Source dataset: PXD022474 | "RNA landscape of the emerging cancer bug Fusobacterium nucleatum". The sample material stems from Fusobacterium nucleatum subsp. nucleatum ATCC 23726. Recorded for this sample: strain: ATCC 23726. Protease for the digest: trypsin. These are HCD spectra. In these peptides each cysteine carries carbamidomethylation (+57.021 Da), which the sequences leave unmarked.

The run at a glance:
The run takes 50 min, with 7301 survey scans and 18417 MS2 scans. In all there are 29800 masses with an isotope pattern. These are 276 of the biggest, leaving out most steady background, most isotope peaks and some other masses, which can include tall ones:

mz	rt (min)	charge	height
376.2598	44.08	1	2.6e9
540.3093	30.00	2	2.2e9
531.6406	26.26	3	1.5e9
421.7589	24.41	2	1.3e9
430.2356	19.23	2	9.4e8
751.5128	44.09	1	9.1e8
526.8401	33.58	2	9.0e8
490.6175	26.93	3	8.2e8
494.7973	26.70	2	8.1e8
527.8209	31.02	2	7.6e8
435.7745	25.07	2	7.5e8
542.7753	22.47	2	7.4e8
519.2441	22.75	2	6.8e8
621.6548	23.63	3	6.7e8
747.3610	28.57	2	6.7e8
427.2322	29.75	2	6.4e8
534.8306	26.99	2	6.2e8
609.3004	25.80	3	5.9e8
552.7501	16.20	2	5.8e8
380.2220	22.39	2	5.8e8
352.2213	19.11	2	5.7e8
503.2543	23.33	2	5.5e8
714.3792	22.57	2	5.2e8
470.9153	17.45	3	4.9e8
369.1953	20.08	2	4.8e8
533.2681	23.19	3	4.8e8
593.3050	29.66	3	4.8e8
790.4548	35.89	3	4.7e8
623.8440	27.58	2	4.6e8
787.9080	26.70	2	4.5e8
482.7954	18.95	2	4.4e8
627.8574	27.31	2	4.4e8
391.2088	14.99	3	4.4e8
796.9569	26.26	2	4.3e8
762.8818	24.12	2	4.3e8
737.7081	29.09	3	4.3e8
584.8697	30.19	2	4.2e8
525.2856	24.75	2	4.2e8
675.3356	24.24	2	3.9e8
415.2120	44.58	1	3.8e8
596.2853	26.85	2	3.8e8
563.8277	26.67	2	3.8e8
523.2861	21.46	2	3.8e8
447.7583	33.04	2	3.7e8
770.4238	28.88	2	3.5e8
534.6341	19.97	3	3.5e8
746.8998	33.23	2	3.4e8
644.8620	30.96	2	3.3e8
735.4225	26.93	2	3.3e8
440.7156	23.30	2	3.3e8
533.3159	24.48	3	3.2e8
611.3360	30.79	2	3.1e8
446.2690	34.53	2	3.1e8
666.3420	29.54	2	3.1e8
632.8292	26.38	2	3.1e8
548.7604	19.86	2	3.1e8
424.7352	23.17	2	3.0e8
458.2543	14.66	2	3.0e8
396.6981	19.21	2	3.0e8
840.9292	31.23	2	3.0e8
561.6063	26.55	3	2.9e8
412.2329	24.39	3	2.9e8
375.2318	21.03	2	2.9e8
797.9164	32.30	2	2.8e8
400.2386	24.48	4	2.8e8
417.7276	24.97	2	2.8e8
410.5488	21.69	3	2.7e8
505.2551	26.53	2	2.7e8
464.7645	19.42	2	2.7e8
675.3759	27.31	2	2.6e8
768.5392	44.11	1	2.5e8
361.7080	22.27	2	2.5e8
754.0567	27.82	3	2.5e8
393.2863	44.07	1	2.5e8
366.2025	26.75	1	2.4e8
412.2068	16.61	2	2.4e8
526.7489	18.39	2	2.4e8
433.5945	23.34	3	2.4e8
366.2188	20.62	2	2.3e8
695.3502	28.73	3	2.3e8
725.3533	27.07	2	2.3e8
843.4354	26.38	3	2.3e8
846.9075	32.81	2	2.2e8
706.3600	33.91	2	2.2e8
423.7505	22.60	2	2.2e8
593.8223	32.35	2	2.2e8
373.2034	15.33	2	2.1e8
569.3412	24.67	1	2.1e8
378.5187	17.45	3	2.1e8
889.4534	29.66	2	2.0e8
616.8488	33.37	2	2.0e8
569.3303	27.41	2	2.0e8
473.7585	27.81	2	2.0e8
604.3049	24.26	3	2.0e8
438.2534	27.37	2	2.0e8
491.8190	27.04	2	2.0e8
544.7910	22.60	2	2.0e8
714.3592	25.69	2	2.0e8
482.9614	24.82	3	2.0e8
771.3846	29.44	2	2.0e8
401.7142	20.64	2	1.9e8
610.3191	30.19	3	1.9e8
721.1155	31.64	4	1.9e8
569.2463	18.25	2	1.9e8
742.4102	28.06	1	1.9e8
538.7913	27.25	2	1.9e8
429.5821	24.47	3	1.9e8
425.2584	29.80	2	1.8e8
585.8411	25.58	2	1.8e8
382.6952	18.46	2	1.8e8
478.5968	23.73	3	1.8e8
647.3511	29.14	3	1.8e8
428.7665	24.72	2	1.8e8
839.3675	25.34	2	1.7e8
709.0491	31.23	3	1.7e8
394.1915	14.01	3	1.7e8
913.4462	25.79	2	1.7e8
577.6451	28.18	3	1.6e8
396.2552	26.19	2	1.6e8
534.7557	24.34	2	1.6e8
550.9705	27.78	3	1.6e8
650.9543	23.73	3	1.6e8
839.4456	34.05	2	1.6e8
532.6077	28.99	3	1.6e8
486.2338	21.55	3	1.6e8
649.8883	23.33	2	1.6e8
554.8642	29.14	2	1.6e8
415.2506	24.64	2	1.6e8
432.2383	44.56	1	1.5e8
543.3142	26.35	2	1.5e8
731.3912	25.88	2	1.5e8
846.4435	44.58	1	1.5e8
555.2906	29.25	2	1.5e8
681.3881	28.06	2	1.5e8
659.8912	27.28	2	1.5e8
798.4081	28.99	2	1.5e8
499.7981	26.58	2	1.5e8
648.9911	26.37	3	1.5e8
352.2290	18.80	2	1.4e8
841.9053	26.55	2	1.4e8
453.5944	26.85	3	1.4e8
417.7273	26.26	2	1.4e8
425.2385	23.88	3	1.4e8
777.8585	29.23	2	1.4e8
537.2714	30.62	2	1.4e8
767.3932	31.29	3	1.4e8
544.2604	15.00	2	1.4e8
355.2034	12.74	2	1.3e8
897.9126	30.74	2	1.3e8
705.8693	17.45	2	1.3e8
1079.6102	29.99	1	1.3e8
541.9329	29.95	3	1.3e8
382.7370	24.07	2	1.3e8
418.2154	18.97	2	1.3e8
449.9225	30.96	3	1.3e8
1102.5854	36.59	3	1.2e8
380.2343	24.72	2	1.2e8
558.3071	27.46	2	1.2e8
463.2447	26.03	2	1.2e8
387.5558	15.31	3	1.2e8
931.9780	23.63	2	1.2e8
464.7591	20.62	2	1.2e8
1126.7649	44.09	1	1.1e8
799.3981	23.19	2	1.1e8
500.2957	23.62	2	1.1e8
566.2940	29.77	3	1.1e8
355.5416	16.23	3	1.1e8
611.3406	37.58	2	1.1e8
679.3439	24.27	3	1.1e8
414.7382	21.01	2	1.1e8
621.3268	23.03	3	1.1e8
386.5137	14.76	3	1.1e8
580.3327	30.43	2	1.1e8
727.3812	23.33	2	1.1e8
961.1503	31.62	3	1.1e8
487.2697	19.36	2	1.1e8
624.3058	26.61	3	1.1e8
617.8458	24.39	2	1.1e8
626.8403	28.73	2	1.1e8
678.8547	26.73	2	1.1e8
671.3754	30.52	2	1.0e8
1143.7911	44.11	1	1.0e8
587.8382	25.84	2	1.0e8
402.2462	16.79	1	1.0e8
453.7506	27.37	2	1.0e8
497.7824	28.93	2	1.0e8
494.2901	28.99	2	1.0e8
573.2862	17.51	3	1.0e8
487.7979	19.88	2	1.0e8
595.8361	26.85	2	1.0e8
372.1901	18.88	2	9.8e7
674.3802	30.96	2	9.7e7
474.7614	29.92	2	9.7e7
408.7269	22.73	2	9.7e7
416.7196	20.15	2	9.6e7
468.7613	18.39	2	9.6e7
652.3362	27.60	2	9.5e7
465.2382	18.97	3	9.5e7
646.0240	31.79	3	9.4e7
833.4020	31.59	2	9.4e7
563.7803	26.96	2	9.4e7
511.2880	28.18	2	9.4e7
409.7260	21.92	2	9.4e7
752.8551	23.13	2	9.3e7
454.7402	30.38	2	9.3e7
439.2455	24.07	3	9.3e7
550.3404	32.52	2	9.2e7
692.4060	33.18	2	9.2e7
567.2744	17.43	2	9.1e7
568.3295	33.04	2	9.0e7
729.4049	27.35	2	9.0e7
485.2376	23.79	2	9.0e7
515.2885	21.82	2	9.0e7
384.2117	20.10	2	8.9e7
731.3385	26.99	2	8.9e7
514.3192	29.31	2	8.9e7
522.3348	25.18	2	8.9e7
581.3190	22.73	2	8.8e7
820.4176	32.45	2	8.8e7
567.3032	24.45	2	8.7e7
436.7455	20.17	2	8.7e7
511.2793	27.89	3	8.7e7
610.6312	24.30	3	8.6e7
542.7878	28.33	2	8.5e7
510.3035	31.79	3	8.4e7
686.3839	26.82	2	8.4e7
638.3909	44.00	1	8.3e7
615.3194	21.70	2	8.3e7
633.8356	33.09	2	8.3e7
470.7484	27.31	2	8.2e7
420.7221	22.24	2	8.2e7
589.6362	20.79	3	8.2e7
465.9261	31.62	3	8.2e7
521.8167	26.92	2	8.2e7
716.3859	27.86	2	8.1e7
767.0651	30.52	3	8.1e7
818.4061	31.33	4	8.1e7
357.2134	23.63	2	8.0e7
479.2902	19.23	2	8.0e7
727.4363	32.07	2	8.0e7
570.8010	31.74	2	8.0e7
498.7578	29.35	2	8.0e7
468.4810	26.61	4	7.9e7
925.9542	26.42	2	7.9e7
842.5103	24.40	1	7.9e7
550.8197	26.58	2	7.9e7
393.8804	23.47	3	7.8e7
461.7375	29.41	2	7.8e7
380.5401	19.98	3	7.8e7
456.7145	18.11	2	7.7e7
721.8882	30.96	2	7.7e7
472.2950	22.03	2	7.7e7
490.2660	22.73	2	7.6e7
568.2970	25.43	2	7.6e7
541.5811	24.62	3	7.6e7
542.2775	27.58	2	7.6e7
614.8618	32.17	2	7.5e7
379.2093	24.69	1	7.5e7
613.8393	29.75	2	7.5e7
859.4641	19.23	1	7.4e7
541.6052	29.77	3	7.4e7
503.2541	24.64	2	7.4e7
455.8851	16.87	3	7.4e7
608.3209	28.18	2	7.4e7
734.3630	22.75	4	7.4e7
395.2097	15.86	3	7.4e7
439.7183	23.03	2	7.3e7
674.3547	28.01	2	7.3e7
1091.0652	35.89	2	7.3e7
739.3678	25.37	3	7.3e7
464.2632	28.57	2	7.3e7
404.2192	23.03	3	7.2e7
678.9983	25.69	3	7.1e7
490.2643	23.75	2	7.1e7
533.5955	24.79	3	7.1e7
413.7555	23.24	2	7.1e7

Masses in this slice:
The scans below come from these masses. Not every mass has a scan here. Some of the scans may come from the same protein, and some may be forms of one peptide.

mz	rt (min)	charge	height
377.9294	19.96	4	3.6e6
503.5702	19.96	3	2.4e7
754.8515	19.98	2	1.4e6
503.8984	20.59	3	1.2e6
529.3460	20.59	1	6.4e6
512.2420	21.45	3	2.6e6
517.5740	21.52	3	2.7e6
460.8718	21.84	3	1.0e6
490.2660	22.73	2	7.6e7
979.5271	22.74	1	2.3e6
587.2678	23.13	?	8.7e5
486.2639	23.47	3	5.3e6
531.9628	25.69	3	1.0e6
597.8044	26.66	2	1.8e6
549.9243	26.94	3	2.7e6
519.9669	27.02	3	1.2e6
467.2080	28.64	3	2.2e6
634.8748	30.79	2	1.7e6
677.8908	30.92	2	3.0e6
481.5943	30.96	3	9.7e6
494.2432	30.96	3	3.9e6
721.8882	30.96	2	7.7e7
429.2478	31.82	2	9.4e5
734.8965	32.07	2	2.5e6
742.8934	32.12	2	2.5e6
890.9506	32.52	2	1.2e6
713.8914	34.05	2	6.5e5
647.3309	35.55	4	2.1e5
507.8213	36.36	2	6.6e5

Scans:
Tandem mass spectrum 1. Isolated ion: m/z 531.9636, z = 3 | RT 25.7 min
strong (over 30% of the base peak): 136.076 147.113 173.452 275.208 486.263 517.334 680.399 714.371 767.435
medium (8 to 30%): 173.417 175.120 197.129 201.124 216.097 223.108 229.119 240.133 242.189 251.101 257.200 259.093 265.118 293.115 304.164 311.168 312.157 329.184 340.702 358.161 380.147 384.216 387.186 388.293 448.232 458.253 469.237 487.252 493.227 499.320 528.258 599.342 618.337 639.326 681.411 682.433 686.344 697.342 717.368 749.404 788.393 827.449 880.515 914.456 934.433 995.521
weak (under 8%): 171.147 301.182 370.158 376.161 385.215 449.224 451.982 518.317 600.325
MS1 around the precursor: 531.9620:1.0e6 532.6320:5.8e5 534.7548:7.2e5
Annotated peaks: 147.113 (y1); 275.208 (y2); 388.293 (y3); 517.334 (y4); 680.399 (y5); 340.702 (y5^2); 767.435 (y6); 384.216 (y6^2); 880.515 (y7); 387.186 (b3); 486.263 (b4); 599.342 (b5); 714.371 (b6); 827.449 (b7); 257.200 (y2-18); 499.320 (y4-18); 240.133 (b2-18); 370.158 (b3-17); 469.237 (b4-17); 697.342 (b6-17); 449.224 (b8-17^2); 201.124 (int(LS)); 223.108 (int(SY-28)); 229.119 (int(EV)); 242.189 (int(IK)); 251.101 (int(SY)); 259.093 (int(EE)); 265.118 (int(YE-28)); 293.115 (int(YE)); 358.161 (int(EEV)); 380.147 (int(SYE)); 493.227 (int(LSYE)); 136.076 (Imm-Y)
Putative IDs:
* KEEVLDLSYEIKK (confident)
Protein: Peptidase M16 inactive domain protein (HMPREF0397_0164, D5RAC9)

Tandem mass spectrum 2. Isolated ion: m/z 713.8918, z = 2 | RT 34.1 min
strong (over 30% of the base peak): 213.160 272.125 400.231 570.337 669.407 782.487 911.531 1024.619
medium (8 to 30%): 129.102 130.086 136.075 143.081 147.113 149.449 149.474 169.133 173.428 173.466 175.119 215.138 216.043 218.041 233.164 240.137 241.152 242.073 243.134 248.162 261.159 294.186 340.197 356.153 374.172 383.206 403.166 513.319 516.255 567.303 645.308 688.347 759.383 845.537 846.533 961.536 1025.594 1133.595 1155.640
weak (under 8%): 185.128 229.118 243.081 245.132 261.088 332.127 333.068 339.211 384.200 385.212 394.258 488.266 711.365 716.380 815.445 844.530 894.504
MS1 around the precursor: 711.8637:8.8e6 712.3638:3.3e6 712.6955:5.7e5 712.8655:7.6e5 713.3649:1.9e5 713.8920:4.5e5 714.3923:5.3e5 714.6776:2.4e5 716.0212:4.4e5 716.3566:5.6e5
Annotated peaks: 175.119 (y1); 400.231 (y4); 513.319 (y5); 570.337 (y6); 669.407 (y7); 782.487 (y8); 911.531 (y9); 1024.619 (y10); 143.081 (b2); 272.125 (b3); 403.166 (b4); 516.255 (b5); 383.206 (y4-17); 894.504 (y9-17); 213.160 (int(LV)); 215.138 (int(LE-28)); 243.134 (int(LE)); 245.132 (int(ML)); 332.127 (int(AEM))
Putative IDs:
* AAEMLELVGIPGAR (confident)
Protein: ABC transporter, ATP-binding protein (oppD2, D5RBV0)

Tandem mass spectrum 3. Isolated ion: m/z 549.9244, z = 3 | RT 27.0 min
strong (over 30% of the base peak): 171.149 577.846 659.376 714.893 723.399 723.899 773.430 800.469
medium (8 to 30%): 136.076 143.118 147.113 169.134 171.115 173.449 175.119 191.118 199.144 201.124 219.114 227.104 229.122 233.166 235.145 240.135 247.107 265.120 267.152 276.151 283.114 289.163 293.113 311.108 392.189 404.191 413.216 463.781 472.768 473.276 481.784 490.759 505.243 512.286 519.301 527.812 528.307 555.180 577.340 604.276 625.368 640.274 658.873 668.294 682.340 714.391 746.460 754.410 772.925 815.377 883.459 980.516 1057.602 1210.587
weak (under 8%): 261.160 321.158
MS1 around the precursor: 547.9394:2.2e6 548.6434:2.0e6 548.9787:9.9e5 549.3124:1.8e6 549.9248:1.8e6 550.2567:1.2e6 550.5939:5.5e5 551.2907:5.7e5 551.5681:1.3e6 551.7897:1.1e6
Annotated peaks: 147.113 (y1); 276.151 (y2); 413.216 (y3); 512.286 (y4); 625.368 (y5); 754.410 (y6); 883.459 (y7); 980.516 (y8); 490.759 (y8^2); 311.108 (b2); 555.180 (b4); 247.107 (b2-64); 283.114 (a2); 136.076 (Imm-Y)
Putative IDs:
* M(+15.99)YEDIPEEIVHEK (confident)
Protein: Peptidase M16 inactive domain protein (HMPREF0397_0164, D5RAC9)

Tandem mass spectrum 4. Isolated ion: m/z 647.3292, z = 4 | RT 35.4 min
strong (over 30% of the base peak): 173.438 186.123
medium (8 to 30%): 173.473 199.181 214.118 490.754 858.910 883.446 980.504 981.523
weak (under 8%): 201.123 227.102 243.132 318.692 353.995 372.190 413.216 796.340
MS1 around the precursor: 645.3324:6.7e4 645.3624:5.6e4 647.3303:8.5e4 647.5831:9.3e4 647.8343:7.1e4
Compared with scan 3, the neutral mass is about 938.54 Da heavier. The peaks in common include scan 3's y3, y7, y8 and y8^2.
Annotated peaks: 413.216 (y3); 883.446 (y7); 980.504 (y8); 490.754 (y8^2); 214.118 (b2); 186.123 (a2)
Putative IDs:
* NVIIEEIKM(+15.99)YEDIPEEIVHEK (tentative)
Protein: Peptidase M16 inactive domain protein (HMPREF0397_0164, D5RAC9), if the peptide is right

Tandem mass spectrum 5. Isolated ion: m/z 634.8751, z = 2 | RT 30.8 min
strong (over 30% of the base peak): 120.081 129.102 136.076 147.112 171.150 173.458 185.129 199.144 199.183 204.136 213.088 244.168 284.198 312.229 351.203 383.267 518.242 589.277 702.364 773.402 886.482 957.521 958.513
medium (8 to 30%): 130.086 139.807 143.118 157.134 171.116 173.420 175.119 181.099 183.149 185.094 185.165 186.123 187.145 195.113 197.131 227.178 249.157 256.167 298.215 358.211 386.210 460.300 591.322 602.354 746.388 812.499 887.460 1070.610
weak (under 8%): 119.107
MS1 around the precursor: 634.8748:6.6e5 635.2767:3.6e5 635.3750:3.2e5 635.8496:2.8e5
Annotated peaks: 147.112 (y1); 244.168 (y2); 358.211 (y3); 518.242 (y4); 589.277 (y5); 702.364 (y6); 773.402 (y7); 886.482 (y8); 957.521 (y9); 1070.610 (y10); 199.144 (b2); 312.229 (b3); 383.267 (b4); 129.102 (y1-18); 130.086 (y1-17); 171.150 (a2); 157.134 (int(IA-28)); 185.129 (int(IA)); 256.167 (int(AIA)); 284.198 (int(VIA)); 298.215 (int(IAI))
Putative IDs:
* VVIAIALACNPK (confident)
Protein: ABC transporter, ATP-binding protein (oppD2, D5RBV0)

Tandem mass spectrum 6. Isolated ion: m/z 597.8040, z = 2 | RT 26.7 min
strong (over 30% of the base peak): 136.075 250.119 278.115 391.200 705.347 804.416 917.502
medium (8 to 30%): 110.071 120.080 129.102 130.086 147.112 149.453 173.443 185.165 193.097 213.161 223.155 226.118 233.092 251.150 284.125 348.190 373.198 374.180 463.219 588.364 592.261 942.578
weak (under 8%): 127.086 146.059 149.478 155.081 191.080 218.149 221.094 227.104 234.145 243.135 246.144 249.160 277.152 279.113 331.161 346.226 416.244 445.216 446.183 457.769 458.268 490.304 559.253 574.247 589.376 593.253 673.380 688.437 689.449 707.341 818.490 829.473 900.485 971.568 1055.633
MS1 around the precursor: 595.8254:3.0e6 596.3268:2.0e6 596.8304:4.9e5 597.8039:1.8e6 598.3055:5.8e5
Annotated peaks: 147.112 (y1); 234.145 (y2); 348.190 (y3); 463.219 (y4); 592.261 (y5); 705.347 (y6); 804.416 (y7); 917.502 (y8); 278.115 (b2); 391.200 (b3); 129.102 (y1-18); 130.086 (y1-17); 331.161 (y3-17); 574.247 (y5-18); 250.119 (a2); 185.165 (int(LV-28)); 213.161 (int(LV)); 243.135 (int(LE)); 136.075 (Imm-Y)
Putative IDs:
* NYLVLEDNSK (confident)
Protein: N-acetyltransferase domain-containing protein (HMPREF0397_0176, D5RAE1)

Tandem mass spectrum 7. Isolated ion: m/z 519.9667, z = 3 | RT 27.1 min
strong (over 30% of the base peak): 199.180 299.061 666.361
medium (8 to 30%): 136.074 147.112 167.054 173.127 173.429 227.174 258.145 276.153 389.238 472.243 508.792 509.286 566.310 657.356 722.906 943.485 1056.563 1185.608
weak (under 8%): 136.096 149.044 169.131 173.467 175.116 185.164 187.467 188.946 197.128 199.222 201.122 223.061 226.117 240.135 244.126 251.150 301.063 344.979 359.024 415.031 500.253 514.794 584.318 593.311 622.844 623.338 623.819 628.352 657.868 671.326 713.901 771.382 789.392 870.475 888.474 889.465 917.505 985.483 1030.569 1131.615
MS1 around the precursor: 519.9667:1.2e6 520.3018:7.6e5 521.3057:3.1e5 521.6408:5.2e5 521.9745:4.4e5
Annotated peaks: 147.112 (y1); 276.153 (y2); 389.238 (y3); 888.474 (y7); 508.792 (y8^2); 1131.615 (y9); 566.310 (y9^2); 622.844 (y10^2); 666.361 (y11^2); 722.906 (y12^2); 227.174 (b2); 258.145 (y2-18); 244.126 (y4-17^2); 870.475 (y7-18); 657.356 (y11-18^2); 713.901 (y12-18^2); 199.180 (a2); 173.127 (int(IS-28)); 201.122 (int(IS))
Putative IDs:
* IISLDKVREDIEK (confident)
Protein: Peptidase M16 inactive domain protein (HMPREF0397_0164, D5RAC9)

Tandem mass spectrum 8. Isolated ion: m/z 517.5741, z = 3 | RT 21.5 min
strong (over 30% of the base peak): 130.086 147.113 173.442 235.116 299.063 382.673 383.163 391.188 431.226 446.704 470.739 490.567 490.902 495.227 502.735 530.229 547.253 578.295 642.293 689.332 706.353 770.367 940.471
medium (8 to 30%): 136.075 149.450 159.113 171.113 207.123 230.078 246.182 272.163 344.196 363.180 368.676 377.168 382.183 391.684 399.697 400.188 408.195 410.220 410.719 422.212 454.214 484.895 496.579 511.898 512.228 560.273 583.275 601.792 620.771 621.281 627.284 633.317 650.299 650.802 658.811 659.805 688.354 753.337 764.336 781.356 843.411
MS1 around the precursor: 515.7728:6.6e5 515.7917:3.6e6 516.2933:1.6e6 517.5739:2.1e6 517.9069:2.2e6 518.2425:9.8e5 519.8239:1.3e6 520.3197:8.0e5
Annotated peaks: 147.113 (y1); 408.195 (y4); 495.227 (y5); 642.293 (y6); 454.214 (y8^2); 502.735 (y9^2); 171.113 (b1); 400.188 (b3); 547.253 (b4); 781.356 (b6); 391.188 (b6^2); 130.086 (y1-17); 344.196 (y4-64); 431.226 (y5-64); 578.295 (y6-64); 706.353 (y7-64); 753.337 (y7-17); 377.168 (y7-17^2); 843.411 (y8-64); 422.212 (y8-64^2); 940.471 (y9-64); 470.739 (y9-64^2); 383.163 (b3-17); 530.229 (b4-17); 627.284 (b5-17); 764.336 (b6-17); 382.183 (b6-18^2); 382.673 (b6-17^2); 446.704 (b7-17^2); 620.771 (b11-17^2); 511.898 (precursor-17^3); 363.180 (int(PHQ)); 512.228 (precursor-17^3 iso1)
Putative IDs:
* (+42.01)-KNDFPHQFSGGM(+15.99)K (fairly confident)
Protein: ABC transporter, ATP-binding protein (oppD2, D5RBV0)

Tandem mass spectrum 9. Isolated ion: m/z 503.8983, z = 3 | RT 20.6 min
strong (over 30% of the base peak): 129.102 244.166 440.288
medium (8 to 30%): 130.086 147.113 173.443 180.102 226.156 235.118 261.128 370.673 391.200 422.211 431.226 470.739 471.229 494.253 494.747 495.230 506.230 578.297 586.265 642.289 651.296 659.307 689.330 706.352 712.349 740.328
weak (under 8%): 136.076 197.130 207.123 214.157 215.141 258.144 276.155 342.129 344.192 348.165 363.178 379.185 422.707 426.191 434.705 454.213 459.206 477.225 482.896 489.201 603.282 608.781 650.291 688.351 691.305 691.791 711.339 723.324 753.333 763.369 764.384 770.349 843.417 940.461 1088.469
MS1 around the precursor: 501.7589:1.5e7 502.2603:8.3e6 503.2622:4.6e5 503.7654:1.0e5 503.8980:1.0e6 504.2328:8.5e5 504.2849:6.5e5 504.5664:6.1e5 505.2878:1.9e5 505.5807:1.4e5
Compared with scan 8, the neutral mass is about 41.03 Da lighter. Shared peaks include scan 8's y1, y5, y6 and y8^2. Shifted by that mass, divided by the ion's charge: scan 8's b4 to 506.230, b6 to 740.328, b6^2 to 370.673.
Annotated peaks: 147.113 (y1); 495.230 (y5); 642.289 (y6); 770.349 (y7); 454.213 (y8^2); 691.305 (y12^2); 506.230 (b4); 603.282 (b5); 740.328 (b6); 370.673 (b6^2); 434.705 (b7^2); 608.781 (b11^2); 129.102 (y1-18); 130.086 (y1-17); 431.226 (y5-64); 477.225 (y5-18); 578.297 (y6-64); 753.333 (y7-17); 843.417 (y8-64); 422.211 (y8-64^2); 659.307 (y12-64^2); 342.129 (b3-17); 489.201 (b4-17); 586.265 (b5-17); 723.324 (b6-17); 426.191 (b7-17^2); 712.349 (a6); 363.178 (int(PHQ))
Putative IDs:
* KN(+0.98)DFPHQFSGGM(+15.99)K (confident)
Protein: ABC transporter, ATP-binding protein (oppD2, D5RBV0)

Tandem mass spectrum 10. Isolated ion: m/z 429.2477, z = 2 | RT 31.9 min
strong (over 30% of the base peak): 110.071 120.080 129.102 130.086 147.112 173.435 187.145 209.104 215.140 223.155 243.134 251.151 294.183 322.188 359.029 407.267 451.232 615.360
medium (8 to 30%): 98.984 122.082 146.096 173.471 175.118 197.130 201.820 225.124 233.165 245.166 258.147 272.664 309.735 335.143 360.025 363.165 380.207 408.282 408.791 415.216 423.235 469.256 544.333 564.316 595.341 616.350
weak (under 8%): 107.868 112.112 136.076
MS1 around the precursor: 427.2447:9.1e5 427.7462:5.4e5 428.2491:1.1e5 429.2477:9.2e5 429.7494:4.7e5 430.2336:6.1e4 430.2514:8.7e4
Annotated peaks: 147.112 (y1); 294.183 (y2); 544.333 (y4); 272.664 (y4^2); 615.360 (y5); 243.134 (b2); 564.316 (b5); 129.102 (y1-18); 130.086 (y1-17); 225.124 (b2-18); 215.140 (a2); 322.188 (int(ALH)); 451.232 (int(EALH)); 469.256 (int(ALHF)); 110.071 (Imm-H); 120.080 (Imm-F)
Putative IDs:
* IEALHFK (leaning)
* IEAHLFK (doubtful)
Protein: WGR domain-containing protein (DNF10_00210, A0A323TXK8), if the peptide is right

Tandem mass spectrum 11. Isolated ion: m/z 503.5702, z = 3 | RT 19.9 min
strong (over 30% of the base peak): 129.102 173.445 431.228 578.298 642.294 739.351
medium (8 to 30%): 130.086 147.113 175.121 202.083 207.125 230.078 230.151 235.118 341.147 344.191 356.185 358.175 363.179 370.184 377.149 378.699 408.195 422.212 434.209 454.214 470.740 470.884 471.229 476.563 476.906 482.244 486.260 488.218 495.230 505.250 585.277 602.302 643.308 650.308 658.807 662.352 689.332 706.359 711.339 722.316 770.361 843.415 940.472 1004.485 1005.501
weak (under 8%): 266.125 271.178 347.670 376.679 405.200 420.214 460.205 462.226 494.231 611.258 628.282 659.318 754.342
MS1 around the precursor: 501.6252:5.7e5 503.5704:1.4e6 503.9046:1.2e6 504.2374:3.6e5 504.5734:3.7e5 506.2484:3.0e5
Against scan 9, this peptide measures about 0.98 Da lighter. Recurring here: scan 9's y1, y5, y6, y7 and y8^2. Moved by the same mass, divided by the ion's charge: scan 9's b4 to 505.250, b5 to 602.302, b6 to 739.351, b6^2 to 370.184, b7^2 to 434.209.
Annotated peaks: 147.113 (y1); 408.195 (y4); 495.230 (y5); 642.294 (y6); 770.361 (y7); 454.214 (y8^2); 1004.485 (y9); 358.175 (b3); 505.250 (b4); 602.302 (b5); 739.351 (b6); 370.184 (b6^2); 434.209 (b7^2); 129.102 (y1-18); 130.086 (y1-17); 230.151 (y2-64); 431.228 (y5-64); 578.298 (y6-64); 706.359 (y7-64); 376.679 (y7-18^2); 843.415 (y8-64); 422.212 (y8-64^2); 940.472 (y9-64); 494.231 (y9-17^2); 341.147 (b3-17); 488.218 (b4-17); 585.277 (b5-17); 722.316 (b6-17); 482.244 (precursor-64^3); 202.083 (int(SGG)); 363.179 (int(PHQ)); 377.149 (int(NDF))
Putative IDs:
* KNDFPHQFSGGM(+15.99)K (confident)
Protein: ABC transporter, ATP-binding protein (oppD2, D5RBV0)

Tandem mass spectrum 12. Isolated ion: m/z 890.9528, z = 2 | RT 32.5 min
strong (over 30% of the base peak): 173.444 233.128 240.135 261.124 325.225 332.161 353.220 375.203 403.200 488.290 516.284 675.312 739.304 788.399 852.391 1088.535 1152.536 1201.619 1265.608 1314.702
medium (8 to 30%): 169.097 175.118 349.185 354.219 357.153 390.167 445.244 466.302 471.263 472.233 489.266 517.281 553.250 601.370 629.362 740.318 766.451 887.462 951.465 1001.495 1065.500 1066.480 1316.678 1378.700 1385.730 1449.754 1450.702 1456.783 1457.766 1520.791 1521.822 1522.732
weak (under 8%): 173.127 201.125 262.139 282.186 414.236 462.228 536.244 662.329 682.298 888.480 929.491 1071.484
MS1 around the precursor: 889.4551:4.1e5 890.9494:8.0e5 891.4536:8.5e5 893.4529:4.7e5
Annotated peaks: 175.118 (y1); 349.185 (y3); 553.250 (y5); 739.304 (y7); 852.391 (y8); 951.465 (y9); 1065.500 (y10); 1152.536 (y11); 1265.608 (y12); 1378.700 (y13); 1449.754 (y14); 1520.791 (y15); 261.124 (b2); 332.161 (b3); 403.200 (b4); 516.284 (b5); 629.362 (b6); 675.312 (y7-64); 887.462 (y9-64); 1088.535 (y11-64); 1201.619 (y12-64); 1314.702 (y13-64); 1456.783 (y15-64); 233.128 (a2); 375.203 (a4); 488.290 (a5); 601.370 (a6); 240.135 (int(PAA)); 353.220 (int(PAAI)); 414.236 (int(ISNV)); 466.302 (int(PAAII))
Putative IDs:
* YPAAIISNVLGEGM(+15.99)SSR (confident)
Protein: Peptidase M16 inactive domain protein (HMPREF0397_0164, D5RAC9)

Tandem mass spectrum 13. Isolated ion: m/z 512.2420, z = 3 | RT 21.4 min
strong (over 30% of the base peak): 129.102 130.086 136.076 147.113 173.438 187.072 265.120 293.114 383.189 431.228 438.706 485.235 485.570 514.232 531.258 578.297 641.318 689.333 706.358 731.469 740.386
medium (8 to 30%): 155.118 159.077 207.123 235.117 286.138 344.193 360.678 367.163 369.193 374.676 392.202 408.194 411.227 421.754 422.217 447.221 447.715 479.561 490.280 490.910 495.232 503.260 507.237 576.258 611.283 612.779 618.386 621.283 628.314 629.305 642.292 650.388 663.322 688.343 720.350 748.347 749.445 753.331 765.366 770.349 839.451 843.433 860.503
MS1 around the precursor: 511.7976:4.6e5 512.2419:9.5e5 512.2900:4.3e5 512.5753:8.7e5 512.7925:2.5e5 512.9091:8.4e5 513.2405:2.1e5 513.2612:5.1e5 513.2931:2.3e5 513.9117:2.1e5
Compared with scan 11, the neutral mass is about 26.02 Da heavier. Shared peaks include scan 11's y1, y4, y5, y6 and y7. Moved by the same mass, divided by the ion's charge: that scan's b4 to 531.258, b5 to 628.314, b6 to 765.366, b6^2 to 383.189, b7^2 to 447.221.
Annotated peaks: 147.113 (y1); 408.194 (y4); 495.232 (y5); 642.292 (y6); 770.349 (y7); 576.258 (y10^2); 155.118 (b1); 531.258 (b4); 628.314 (b5); 765.366 (b6); 383.189 (b6^2); 447.221 (b7^2); 621.283 (b11^2); 129.102 (y1-18); 130.086 (y1-17); 344.193 (y4-64); 431.228 (y5-64); 578.297 (y6-64); 706.358 (y7-64); 753.331 (y7-17); 367.163 (b3-17); 514.232 (b4-17); 611.283 (b5-17); 748.347 (b6-17); 374.676 (b6-17^2); 438.706 (b7-17^2); 612.779 (b11-17^2); 503.260 (a4); 490.910 (precursor-64^3)
Putative IDs:
* (+26.02)-KNDFPHQFSGGM(+15.99)K (fairly confident)
Protein: ABC transporter, ATP-binding protein (oppD2, D5RBV0)

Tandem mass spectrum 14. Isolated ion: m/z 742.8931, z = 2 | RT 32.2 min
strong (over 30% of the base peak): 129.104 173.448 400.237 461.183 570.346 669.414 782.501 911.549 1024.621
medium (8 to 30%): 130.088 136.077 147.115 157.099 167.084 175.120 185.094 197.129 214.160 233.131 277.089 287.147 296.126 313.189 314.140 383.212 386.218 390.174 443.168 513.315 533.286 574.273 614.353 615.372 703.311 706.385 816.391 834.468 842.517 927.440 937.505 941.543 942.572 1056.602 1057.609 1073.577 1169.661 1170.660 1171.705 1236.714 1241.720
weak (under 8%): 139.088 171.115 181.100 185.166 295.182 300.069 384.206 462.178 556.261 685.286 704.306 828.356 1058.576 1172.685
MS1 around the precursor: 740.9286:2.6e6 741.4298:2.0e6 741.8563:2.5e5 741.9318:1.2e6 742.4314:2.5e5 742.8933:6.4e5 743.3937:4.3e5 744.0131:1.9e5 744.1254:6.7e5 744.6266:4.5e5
Relative to scan 2, this peptide measures about 58.00 Da heavier. Recurring here: that scan's y1, y4, y5, y6, y7, y8, y9 and y10.
Annotated peaks: 175.120 (y1); 400.237 (y4); 513.315 (y5); 570.346 (y6); 669.414 (y7); 782.501 (y8); 911.549 (y9); 1024.621 (y10); 185.094 (b2); 314.140 (b3); 461.183 (b4); 574.273 (b5); 703.311 (b6); 816.391 (b7); 383.212 (y4-17); 1236.714 (y12-64); 167.084 (b2-18); 296.126 (b3-18); 443.168 (b4-18); 556.261 (b5-18); 685.286 (b6-18); 157.099 (a2); 390.174 (int(EM(+15.99)L))
Putative IDs:
* (+42.01)-AAEM(+15.99)LELVGIPGAR (leaning)
Protein: ABC transporter, ATP-binding protein (oppD2, D5RBV0), if the peptide is right

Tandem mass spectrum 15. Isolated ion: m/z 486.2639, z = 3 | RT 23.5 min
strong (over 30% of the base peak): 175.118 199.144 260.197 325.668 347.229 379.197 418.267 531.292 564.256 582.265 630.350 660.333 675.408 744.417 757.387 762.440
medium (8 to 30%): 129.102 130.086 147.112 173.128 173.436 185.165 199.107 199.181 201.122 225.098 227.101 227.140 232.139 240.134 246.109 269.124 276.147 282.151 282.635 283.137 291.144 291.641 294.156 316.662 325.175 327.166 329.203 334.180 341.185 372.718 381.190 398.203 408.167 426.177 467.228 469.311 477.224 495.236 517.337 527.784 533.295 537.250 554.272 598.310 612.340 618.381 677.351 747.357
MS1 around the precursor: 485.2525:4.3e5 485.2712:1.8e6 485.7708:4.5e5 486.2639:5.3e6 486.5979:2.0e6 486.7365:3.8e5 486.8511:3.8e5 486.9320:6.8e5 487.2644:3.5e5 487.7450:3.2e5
Annotated peaks: 147.112 (y1); 260.197 (y2); 347.229 (y3); 418.267 (y4); 517.337 (y5); 618.381 (y6); 675.408 (y7); 762.440 (y8); 294.156 (b3); 381.190 (b4); 495.236 (b5); 582.265 (b6); 291.641 (b6^2); 130.086 (y1-17); 201.122 (y4-17^2); 329.203 (y7-18^2); 744.417 (y8-18); 372.718 (y8-18^2); 276.147 (b3-18); 477.224 (b5-18); 564.256 (b6-18); 282.635 (b6-18^2); 129.102 (a2); 554.272 (a6); 225.098 (int(HS)); 246.109 (int(SGT)); 426.177 (int(HSNS))
Putative IDs:
* GVHSNSISGTVASLK (confident)
Protein: Peptidase M16 inactive domain protein (HMPREF0397_0164, D5RAC9)

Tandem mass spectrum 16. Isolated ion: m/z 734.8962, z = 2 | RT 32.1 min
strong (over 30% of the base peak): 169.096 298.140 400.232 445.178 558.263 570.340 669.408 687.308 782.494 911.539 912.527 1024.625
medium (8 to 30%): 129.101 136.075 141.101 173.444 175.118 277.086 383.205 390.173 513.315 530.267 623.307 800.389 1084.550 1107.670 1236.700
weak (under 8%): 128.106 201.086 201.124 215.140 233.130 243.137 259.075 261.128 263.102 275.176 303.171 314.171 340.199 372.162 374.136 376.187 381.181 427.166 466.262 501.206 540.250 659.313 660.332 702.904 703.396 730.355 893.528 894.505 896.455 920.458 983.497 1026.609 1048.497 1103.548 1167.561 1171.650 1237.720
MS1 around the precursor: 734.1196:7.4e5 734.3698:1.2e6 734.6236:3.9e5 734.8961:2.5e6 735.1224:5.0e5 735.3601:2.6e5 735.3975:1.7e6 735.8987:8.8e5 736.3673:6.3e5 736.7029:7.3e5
Compared with scan 2, the neutral mass is about 42.01 Da heavier. Shared peaks include scan 2's y1, y4, y5, y6, y7, y8, y9 and y10. Moved by the same mass: scan 2's b4 to 445.178, b5 to 558.263.
Annotated peaks: 175.118 (y1); 400.232 (y4); 513.315 (y5); 570.340 (y6); 669.408 (y7); 782.494 (y8); 911.539 (y9); 1024.625 (y10); 1171.650 (y11); 169.096 (b2); 298.140 (b3); 445.178 (b4); 558.263 (b5); 687.308 (b6); 800.389 (b7); 383.205 (y4-17); 893.528 (y9-18); 894.505 (y9-17); 1236.700 (y12-64); 381.181 (b4-64); 427.166 (b4-18); 540.250 (b5-18); 623.307 (b6-64); 141.101 (a2); 530.267 (a5); 659.313 (a6); 702.904 (precursor-64^2); 201.086 (int(AE)); 215.140 (int(LE-28)); 243.137 (int(LE)); 259.075 (int(EM(+15.99)-18)); 261.128 (int(M(+15.99)L)); 277.086 (int(EM(+15.99))); 372.162 (int(EM(+15.99)L-18)); 390.173 (int(EM(+15.99)L))
Putative IDs:
* (+26.02)-AAEM(+15.99)LELVGIPGAR (fairly confident)
Protein: ABC transporter, ATP-binding protein (oppD2, D5RBV0)

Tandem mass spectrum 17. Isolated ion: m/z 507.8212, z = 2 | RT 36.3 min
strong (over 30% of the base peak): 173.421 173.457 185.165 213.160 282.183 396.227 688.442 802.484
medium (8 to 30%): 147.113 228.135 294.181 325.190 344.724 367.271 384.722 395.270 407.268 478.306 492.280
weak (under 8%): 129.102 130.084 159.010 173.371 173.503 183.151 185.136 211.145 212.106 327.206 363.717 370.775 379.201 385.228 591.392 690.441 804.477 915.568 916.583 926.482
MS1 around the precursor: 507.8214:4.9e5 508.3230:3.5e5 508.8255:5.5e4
Annotated peaks: 147.113 (y1); 294.181 (y2); 407.268 (y3); 478.306 (y4); 591.392 (y5); 688.442 (y6); 344.724 (y6^2); 802.484 (y7); 915.568 (y8); 213.160 (b2); 327.206 (b3); 129.102 (y1-18); 130.084 (y1-17); 185.165 (a2); 183.151 (int(PL-28)); 211.145 (int(PL)); 228.135 (int(LN)); 282.183 (int(PLA)); 325.190 (int(LNP)); 396.227 (int(NPLA))
Putative IDs:
* VLNPLAIFK (confident)
Protein: N-acetyltransferase domain-containing protein (HMPREF0397_0176, D5RAE1)

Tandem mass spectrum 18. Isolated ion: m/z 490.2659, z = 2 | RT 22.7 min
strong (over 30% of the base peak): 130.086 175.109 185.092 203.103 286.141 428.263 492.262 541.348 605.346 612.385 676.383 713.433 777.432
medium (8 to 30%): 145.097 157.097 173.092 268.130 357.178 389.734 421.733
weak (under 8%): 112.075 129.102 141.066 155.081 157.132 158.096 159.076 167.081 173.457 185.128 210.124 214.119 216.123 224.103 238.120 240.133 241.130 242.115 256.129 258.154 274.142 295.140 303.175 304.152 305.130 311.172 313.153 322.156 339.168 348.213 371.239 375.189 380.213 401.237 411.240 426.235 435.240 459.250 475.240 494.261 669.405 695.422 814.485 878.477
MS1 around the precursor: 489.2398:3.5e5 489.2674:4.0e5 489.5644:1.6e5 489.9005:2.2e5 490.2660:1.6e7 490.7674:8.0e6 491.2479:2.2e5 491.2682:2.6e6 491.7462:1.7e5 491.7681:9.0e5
Annotated peaks: 322.156 (y2); 435.240 (y3); 492.262 (y4); 605.346 (y5); 303.175 (y5^2); 676.383 (y6); 777.432 (y7); 878.477 (y8); 203.103 (b2); 304.152 (b3); 375.189 (b4); 305.130 (y2-17); 371.239 (y3-64); 428.263 (y4-64); 238.120 (y4-17^2); 541.348 (y5-64); 612.385 (y6-64); 713.433 (y7-64); 380.213 (y7-18^2); 814.485 (y8-64); 185.092 (b2-18); 286.141 (b3-18); 357.178 (b4-18); 175.109 (a2); 145.097 (int(TA-28)); 155.081 (int(TA-18)); 173.092 (int(TA)); 185.128 (int(AL)); 256.129 (int(TTA-18)); 274.142 (int(TTA))
Putative IDs:
* TTTALGIM(+15.99)R (confident)
Protein: ABC transporter, ATP-binding protein (oppD2, D5RBV0)

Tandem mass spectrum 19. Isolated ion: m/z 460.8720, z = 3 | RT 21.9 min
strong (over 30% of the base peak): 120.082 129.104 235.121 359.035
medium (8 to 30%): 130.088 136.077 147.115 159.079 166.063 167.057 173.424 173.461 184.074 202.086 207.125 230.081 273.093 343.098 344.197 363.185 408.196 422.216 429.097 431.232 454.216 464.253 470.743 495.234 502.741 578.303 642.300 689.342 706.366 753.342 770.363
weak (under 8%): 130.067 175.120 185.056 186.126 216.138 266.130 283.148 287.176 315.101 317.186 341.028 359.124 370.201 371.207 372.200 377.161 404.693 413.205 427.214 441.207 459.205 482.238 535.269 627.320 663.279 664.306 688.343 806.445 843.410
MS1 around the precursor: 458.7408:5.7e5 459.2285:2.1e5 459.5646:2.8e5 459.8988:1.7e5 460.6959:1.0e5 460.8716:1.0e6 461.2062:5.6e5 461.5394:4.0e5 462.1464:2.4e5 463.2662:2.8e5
Compared with scan 11, this peptide measures about 128.09 Da lighter. The peaks in common include that scan's y1, y4, y5, y6, y7 and y8^2. Shifted by that mass: scan 11's b3 to 230.081 (b2 here).
Annotated peaks: 147.115 (y1); 408.196 (y4); 495.234 (y5); 642.300 (y6); 770.363 (y7); 454.216 (y8^2); 502.741 (y9^2); 230.081 (b2); 129.104 (y1-18); 130.088 (y1-17); 287.176 (y3-64); 344.197 (y4-64); 431.232 (y5-64); 578.303 (y6-64); 706.366 (y7-64); 422.216 (y8-64^2); 470.743 (y9-64^2); 202.086 (a2); 363.185 (int(PHQ)); 120.082 (Imm-F)
Putative IDs:
* NDFPHQFSGGM(+15.99)K (confident)
Protein: ABC transporter, ATP-binding protein (oppD2, D5RBV0)

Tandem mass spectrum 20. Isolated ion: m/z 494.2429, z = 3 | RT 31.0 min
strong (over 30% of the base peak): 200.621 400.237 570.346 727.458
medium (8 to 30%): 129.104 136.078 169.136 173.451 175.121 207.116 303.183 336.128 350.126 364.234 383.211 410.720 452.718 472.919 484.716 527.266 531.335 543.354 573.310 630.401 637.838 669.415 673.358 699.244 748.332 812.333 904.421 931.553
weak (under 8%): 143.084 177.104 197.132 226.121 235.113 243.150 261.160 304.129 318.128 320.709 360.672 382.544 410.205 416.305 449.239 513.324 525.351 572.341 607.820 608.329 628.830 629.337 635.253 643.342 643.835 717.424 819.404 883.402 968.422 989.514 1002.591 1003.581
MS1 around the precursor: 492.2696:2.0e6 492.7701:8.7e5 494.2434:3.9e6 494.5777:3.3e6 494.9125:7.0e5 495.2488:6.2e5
Compared with scan 16, the neutral mass is about 11.93 Da heavier. The peaks in common include scan 16's y1, y4, y5, y6 and y7. Shifted by that mass: scan 16's b6 to 699.244, b7 to 812.333.
Annotated peaks: 175.121 (y1); 303.183 (y3); 400.237 (y4); 200.621 (y4^2); 513.324 (y5); 570.346 (y6); 669.415 (y7); 143.084 (b2); 699.244 (b6); 812.333 (b7); 968.422 (b9); 383.211 (y4-17); 748.332 (b7-64); 904.421 (b9-64); 472.919 (precursor-64^3); 226.121 (int(PGA))
Putative IDs:
* AAEM(+15.99)LELVGIPGAR with a calcium ion in place of two protons (+37.947 Da) (unlocalised) (fairly confident)
Protein: ABC transporter, ATP-binding protein (oppD2, D5RBV0)

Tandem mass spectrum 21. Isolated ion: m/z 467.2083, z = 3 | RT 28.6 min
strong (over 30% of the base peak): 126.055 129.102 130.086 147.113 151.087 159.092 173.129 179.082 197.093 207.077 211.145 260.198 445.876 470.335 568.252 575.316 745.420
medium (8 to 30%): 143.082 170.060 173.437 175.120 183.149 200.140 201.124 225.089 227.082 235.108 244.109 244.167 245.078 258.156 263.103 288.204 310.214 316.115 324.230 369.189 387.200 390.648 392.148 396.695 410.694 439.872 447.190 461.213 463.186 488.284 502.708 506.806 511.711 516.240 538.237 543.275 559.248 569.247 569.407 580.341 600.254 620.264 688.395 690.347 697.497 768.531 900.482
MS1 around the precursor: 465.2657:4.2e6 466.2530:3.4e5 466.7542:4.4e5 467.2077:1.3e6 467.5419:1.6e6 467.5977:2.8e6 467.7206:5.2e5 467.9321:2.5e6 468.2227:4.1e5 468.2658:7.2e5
Annotated peaks: no assignments
Putative IDs: no peptide assigned

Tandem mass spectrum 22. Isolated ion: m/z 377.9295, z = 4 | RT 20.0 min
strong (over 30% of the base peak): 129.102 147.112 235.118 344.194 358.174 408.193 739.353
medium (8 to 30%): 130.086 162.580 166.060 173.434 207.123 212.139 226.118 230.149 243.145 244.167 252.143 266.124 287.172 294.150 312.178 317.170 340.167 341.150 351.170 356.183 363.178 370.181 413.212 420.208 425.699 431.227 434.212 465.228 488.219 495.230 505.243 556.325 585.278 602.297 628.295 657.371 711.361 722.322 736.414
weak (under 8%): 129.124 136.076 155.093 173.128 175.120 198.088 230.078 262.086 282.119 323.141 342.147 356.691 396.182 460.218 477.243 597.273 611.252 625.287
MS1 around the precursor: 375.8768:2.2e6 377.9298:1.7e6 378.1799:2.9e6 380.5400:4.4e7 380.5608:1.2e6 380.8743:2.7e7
Same neutral mass as scan 11, at another charge and at about the same time. The peaks in common include scan 11's b4, b5, b6, b6^2, b7^2, y1, y4 and y5.
Annotated peaks: 147.112 (y1); 294.150 (y2); 351.170 (y3); 408.193 (y4); 495.230 (y5); 243.145 (b2); 358.174 (b3); 505.243 (b4); 602.297 (b5); 739.353 (b6); 370.181 (b6^2); 434.212 (b7^2); 129.102 (y1-18); 130.086 (y1-17); 230.149 (y2-64); 287.172 (y3-64); 344.194 (y4-64); 431.227 (y5-64); 226.118 (b2-17); 340.167 (b3-18); 341.150 (b3-17); 488.219 (b4-17); 585.278 (b5-17); 722.322 (b6-17); 425.699 (b7-17^2); 711.361 (a6); 262.086 (int(GGM(+15.99))); 363.178 (int(PHQ))
Putative IDs:
* KNDFPHQFSGGM(+15.99)K (confident)
Protein: ABC transporter, ATP-binding protein (oppD2, D5RBV0)

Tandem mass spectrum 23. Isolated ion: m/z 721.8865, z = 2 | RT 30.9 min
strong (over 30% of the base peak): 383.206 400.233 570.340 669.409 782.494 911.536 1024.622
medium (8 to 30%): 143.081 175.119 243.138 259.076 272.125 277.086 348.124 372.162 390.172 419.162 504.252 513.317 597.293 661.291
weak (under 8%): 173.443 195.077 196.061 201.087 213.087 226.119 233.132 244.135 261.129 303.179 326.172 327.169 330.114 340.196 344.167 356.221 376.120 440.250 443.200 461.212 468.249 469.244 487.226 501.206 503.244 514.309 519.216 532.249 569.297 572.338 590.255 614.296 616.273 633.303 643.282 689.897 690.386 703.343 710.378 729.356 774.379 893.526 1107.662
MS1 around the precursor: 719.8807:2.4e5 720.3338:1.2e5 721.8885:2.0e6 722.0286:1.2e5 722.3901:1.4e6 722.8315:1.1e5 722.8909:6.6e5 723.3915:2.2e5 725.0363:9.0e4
Compared with scan 2, this peptide measures about 15.99 Da heavier. Recurring here: that scan's y1, y4, y5, y6, y7, y8, y9 and y10. Shifted by that mass: that scan's b4 to 419.162, b5 to 532.249.
Annotated peaks: 175.119 (y1); 303.179 (y3); 400.233 (y4); 513.317 (y5); 570.340 (y6); 669.409 (y7); 782.494 (y8); 911.536 (y9); 1024.622 (y10); 143.081 (b2); 272.125 (b3); 419.162 (b4); 532.249 (b5); 661.291 (b6); 774.379 (b7); 383.206 (y4-17); 893.526 (y9-18); 1107.662 (y11-64); 468.249 (b5-64); 597.293 (b6-64); 643.282 (b6-18); 710.378 (b7-64); 504.252 (a5); 689.897 (precursor-64^2); 201.087 (int(AE)); 226.119 (int(PGA)); 233.132 (int(M(+15.99)L-28)); 259.076 (int(EM(+15.99)-18)); 261.129 (int(M(+15.99)L)); 277.086 (int(EM(+15.99))); 330.114 (int(AEM(+15.99)-18)); 348.124 (int(AEM(+15.99))); 356.221 (int(LEL)); 372.162 (int(EM(+15.99)L-18)); 390.172 (int(EM(+15.99)L)); 461.212 (int(AEM(+15.99)L)); 519.216 (int(EM(+15.99)LE))
Putative IDs:
* AAEM(+15.99)LELVGIPGAR (confident)
Protein: ABC transporter, ATP-binding protein (oppD2, D5RBV0)

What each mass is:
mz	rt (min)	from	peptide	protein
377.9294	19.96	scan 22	KNDFPHQFSGGM(+15.99)K	oppD2
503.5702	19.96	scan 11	KNDFPHQFSGGM(+15.99)K	oppD2
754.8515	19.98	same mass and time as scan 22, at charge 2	KNDFPHQFSGGM(+15.99)K	oppD2
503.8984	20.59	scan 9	KN(+0.98)DFPHQFSGGM(+15.99)K	oppD2
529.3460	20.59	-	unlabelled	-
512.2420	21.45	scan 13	(+26.02)-KNDFPHQFSGGM(+15.99)K	oppD2
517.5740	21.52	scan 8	(+42.01)-KNDFPHQFSGGM(+15.99)K	oppD2
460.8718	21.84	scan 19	NDFPHQFSGGM(+15.99)K	oppD2
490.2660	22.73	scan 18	TTTALGIM(+15.99)R	oppD2
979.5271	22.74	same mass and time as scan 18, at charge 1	TTTALGIM(+15.99)R	oppD2
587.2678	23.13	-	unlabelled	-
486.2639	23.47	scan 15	GVHSNSISGTVASLK	Peptidase M16 inactive domain protein (D5RAC9)
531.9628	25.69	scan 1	KEEVLDLSYEIKK	Peptidase M16 inactive domain protein (D5RAC9)
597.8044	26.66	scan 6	NYLVLEDNSK	N-acetyltransferase domain-containing protein (D5RAE1)
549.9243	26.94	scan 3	M(+15.99)YEDIPEEIVHEK	Peptidase M16 inactive domain protein (D5RAC9)
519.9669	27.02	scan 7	IISLDKVREDIEK	Peptidase M16 inactive domain protein (D5RAC9)
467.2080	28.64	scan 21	unlabelled	-
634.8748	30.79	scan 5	VVIAIALACNPK	oppD2
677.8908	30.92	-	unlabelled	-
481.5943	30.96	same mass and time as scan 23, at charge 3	AAEM(+15.99)LELVGIPGAR	oppD2
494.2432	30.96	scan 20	AAEM(+15.99)LELVGIPGAR with a calcium ion in place of two protons (+37.947 Da) (unlocalised)	oppD2
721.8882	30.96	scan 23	AAEM(+15.99)LELVGIPGAR	oppD2
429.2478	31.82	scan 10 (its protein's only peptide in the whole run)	IEALHFK (uncertain)	WGR domain-containing protein (A0A323TXK8), if the peptide is right (rests on one peptide)
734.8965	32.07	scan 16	(+26.02)-AAEM(+15.99)LELVGIPGAR	oppD2
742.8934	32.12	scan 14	(+42.01)-AAEM(+15.99)LELVGIPGAR (uncertain)	oppD2, if the peptide is right
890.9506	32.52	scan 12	YPAAIISNVLGEGM(+15.99)SSR	Peptidase M16 inactive domain protein (D5RAC9)
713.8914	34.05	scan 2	AAEMLELVGIPGAR	oppD2
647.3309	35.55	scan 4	NVIIEEIKM(+15.99)YEDIPEEIVHEK (uncertain)	Peptidase M16 inactive domain protein (D5RAC9), if the peptide is right
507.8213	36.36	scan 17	VLNPLAIFK	N-acetyltransferase domain-containing protein (D5RAE1)

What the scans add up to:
- Scans 1, 3, 7, 12 and 15: 5 peptides of Peptidase M16 inactive domain protein (HMPREF0397_0164, D5RAC9). These scans cover residues 131-143, 151-165, 214-226, 255-271 and 369-381 of its 408 residues. Scan 4 may belong here too.
- Scans 2, 5, 8, 9, 11, 13, 16, 18, 19, 20, 22 and 23: 5 peptides of ABC transporter, ATP-binding protein (oppD2, D5RBV0). These scans cover residues 50-58, 135-161 and 164-175 of its 335 residues. Scan 14 may belong here too.
- Scans 6 and 17: 2 peptides of N-acetyltransferase domain-containing protein (HMPREF0397_0176, D5RAE1). These scans cover residues 41-50 and 286-294 of its 391 residues.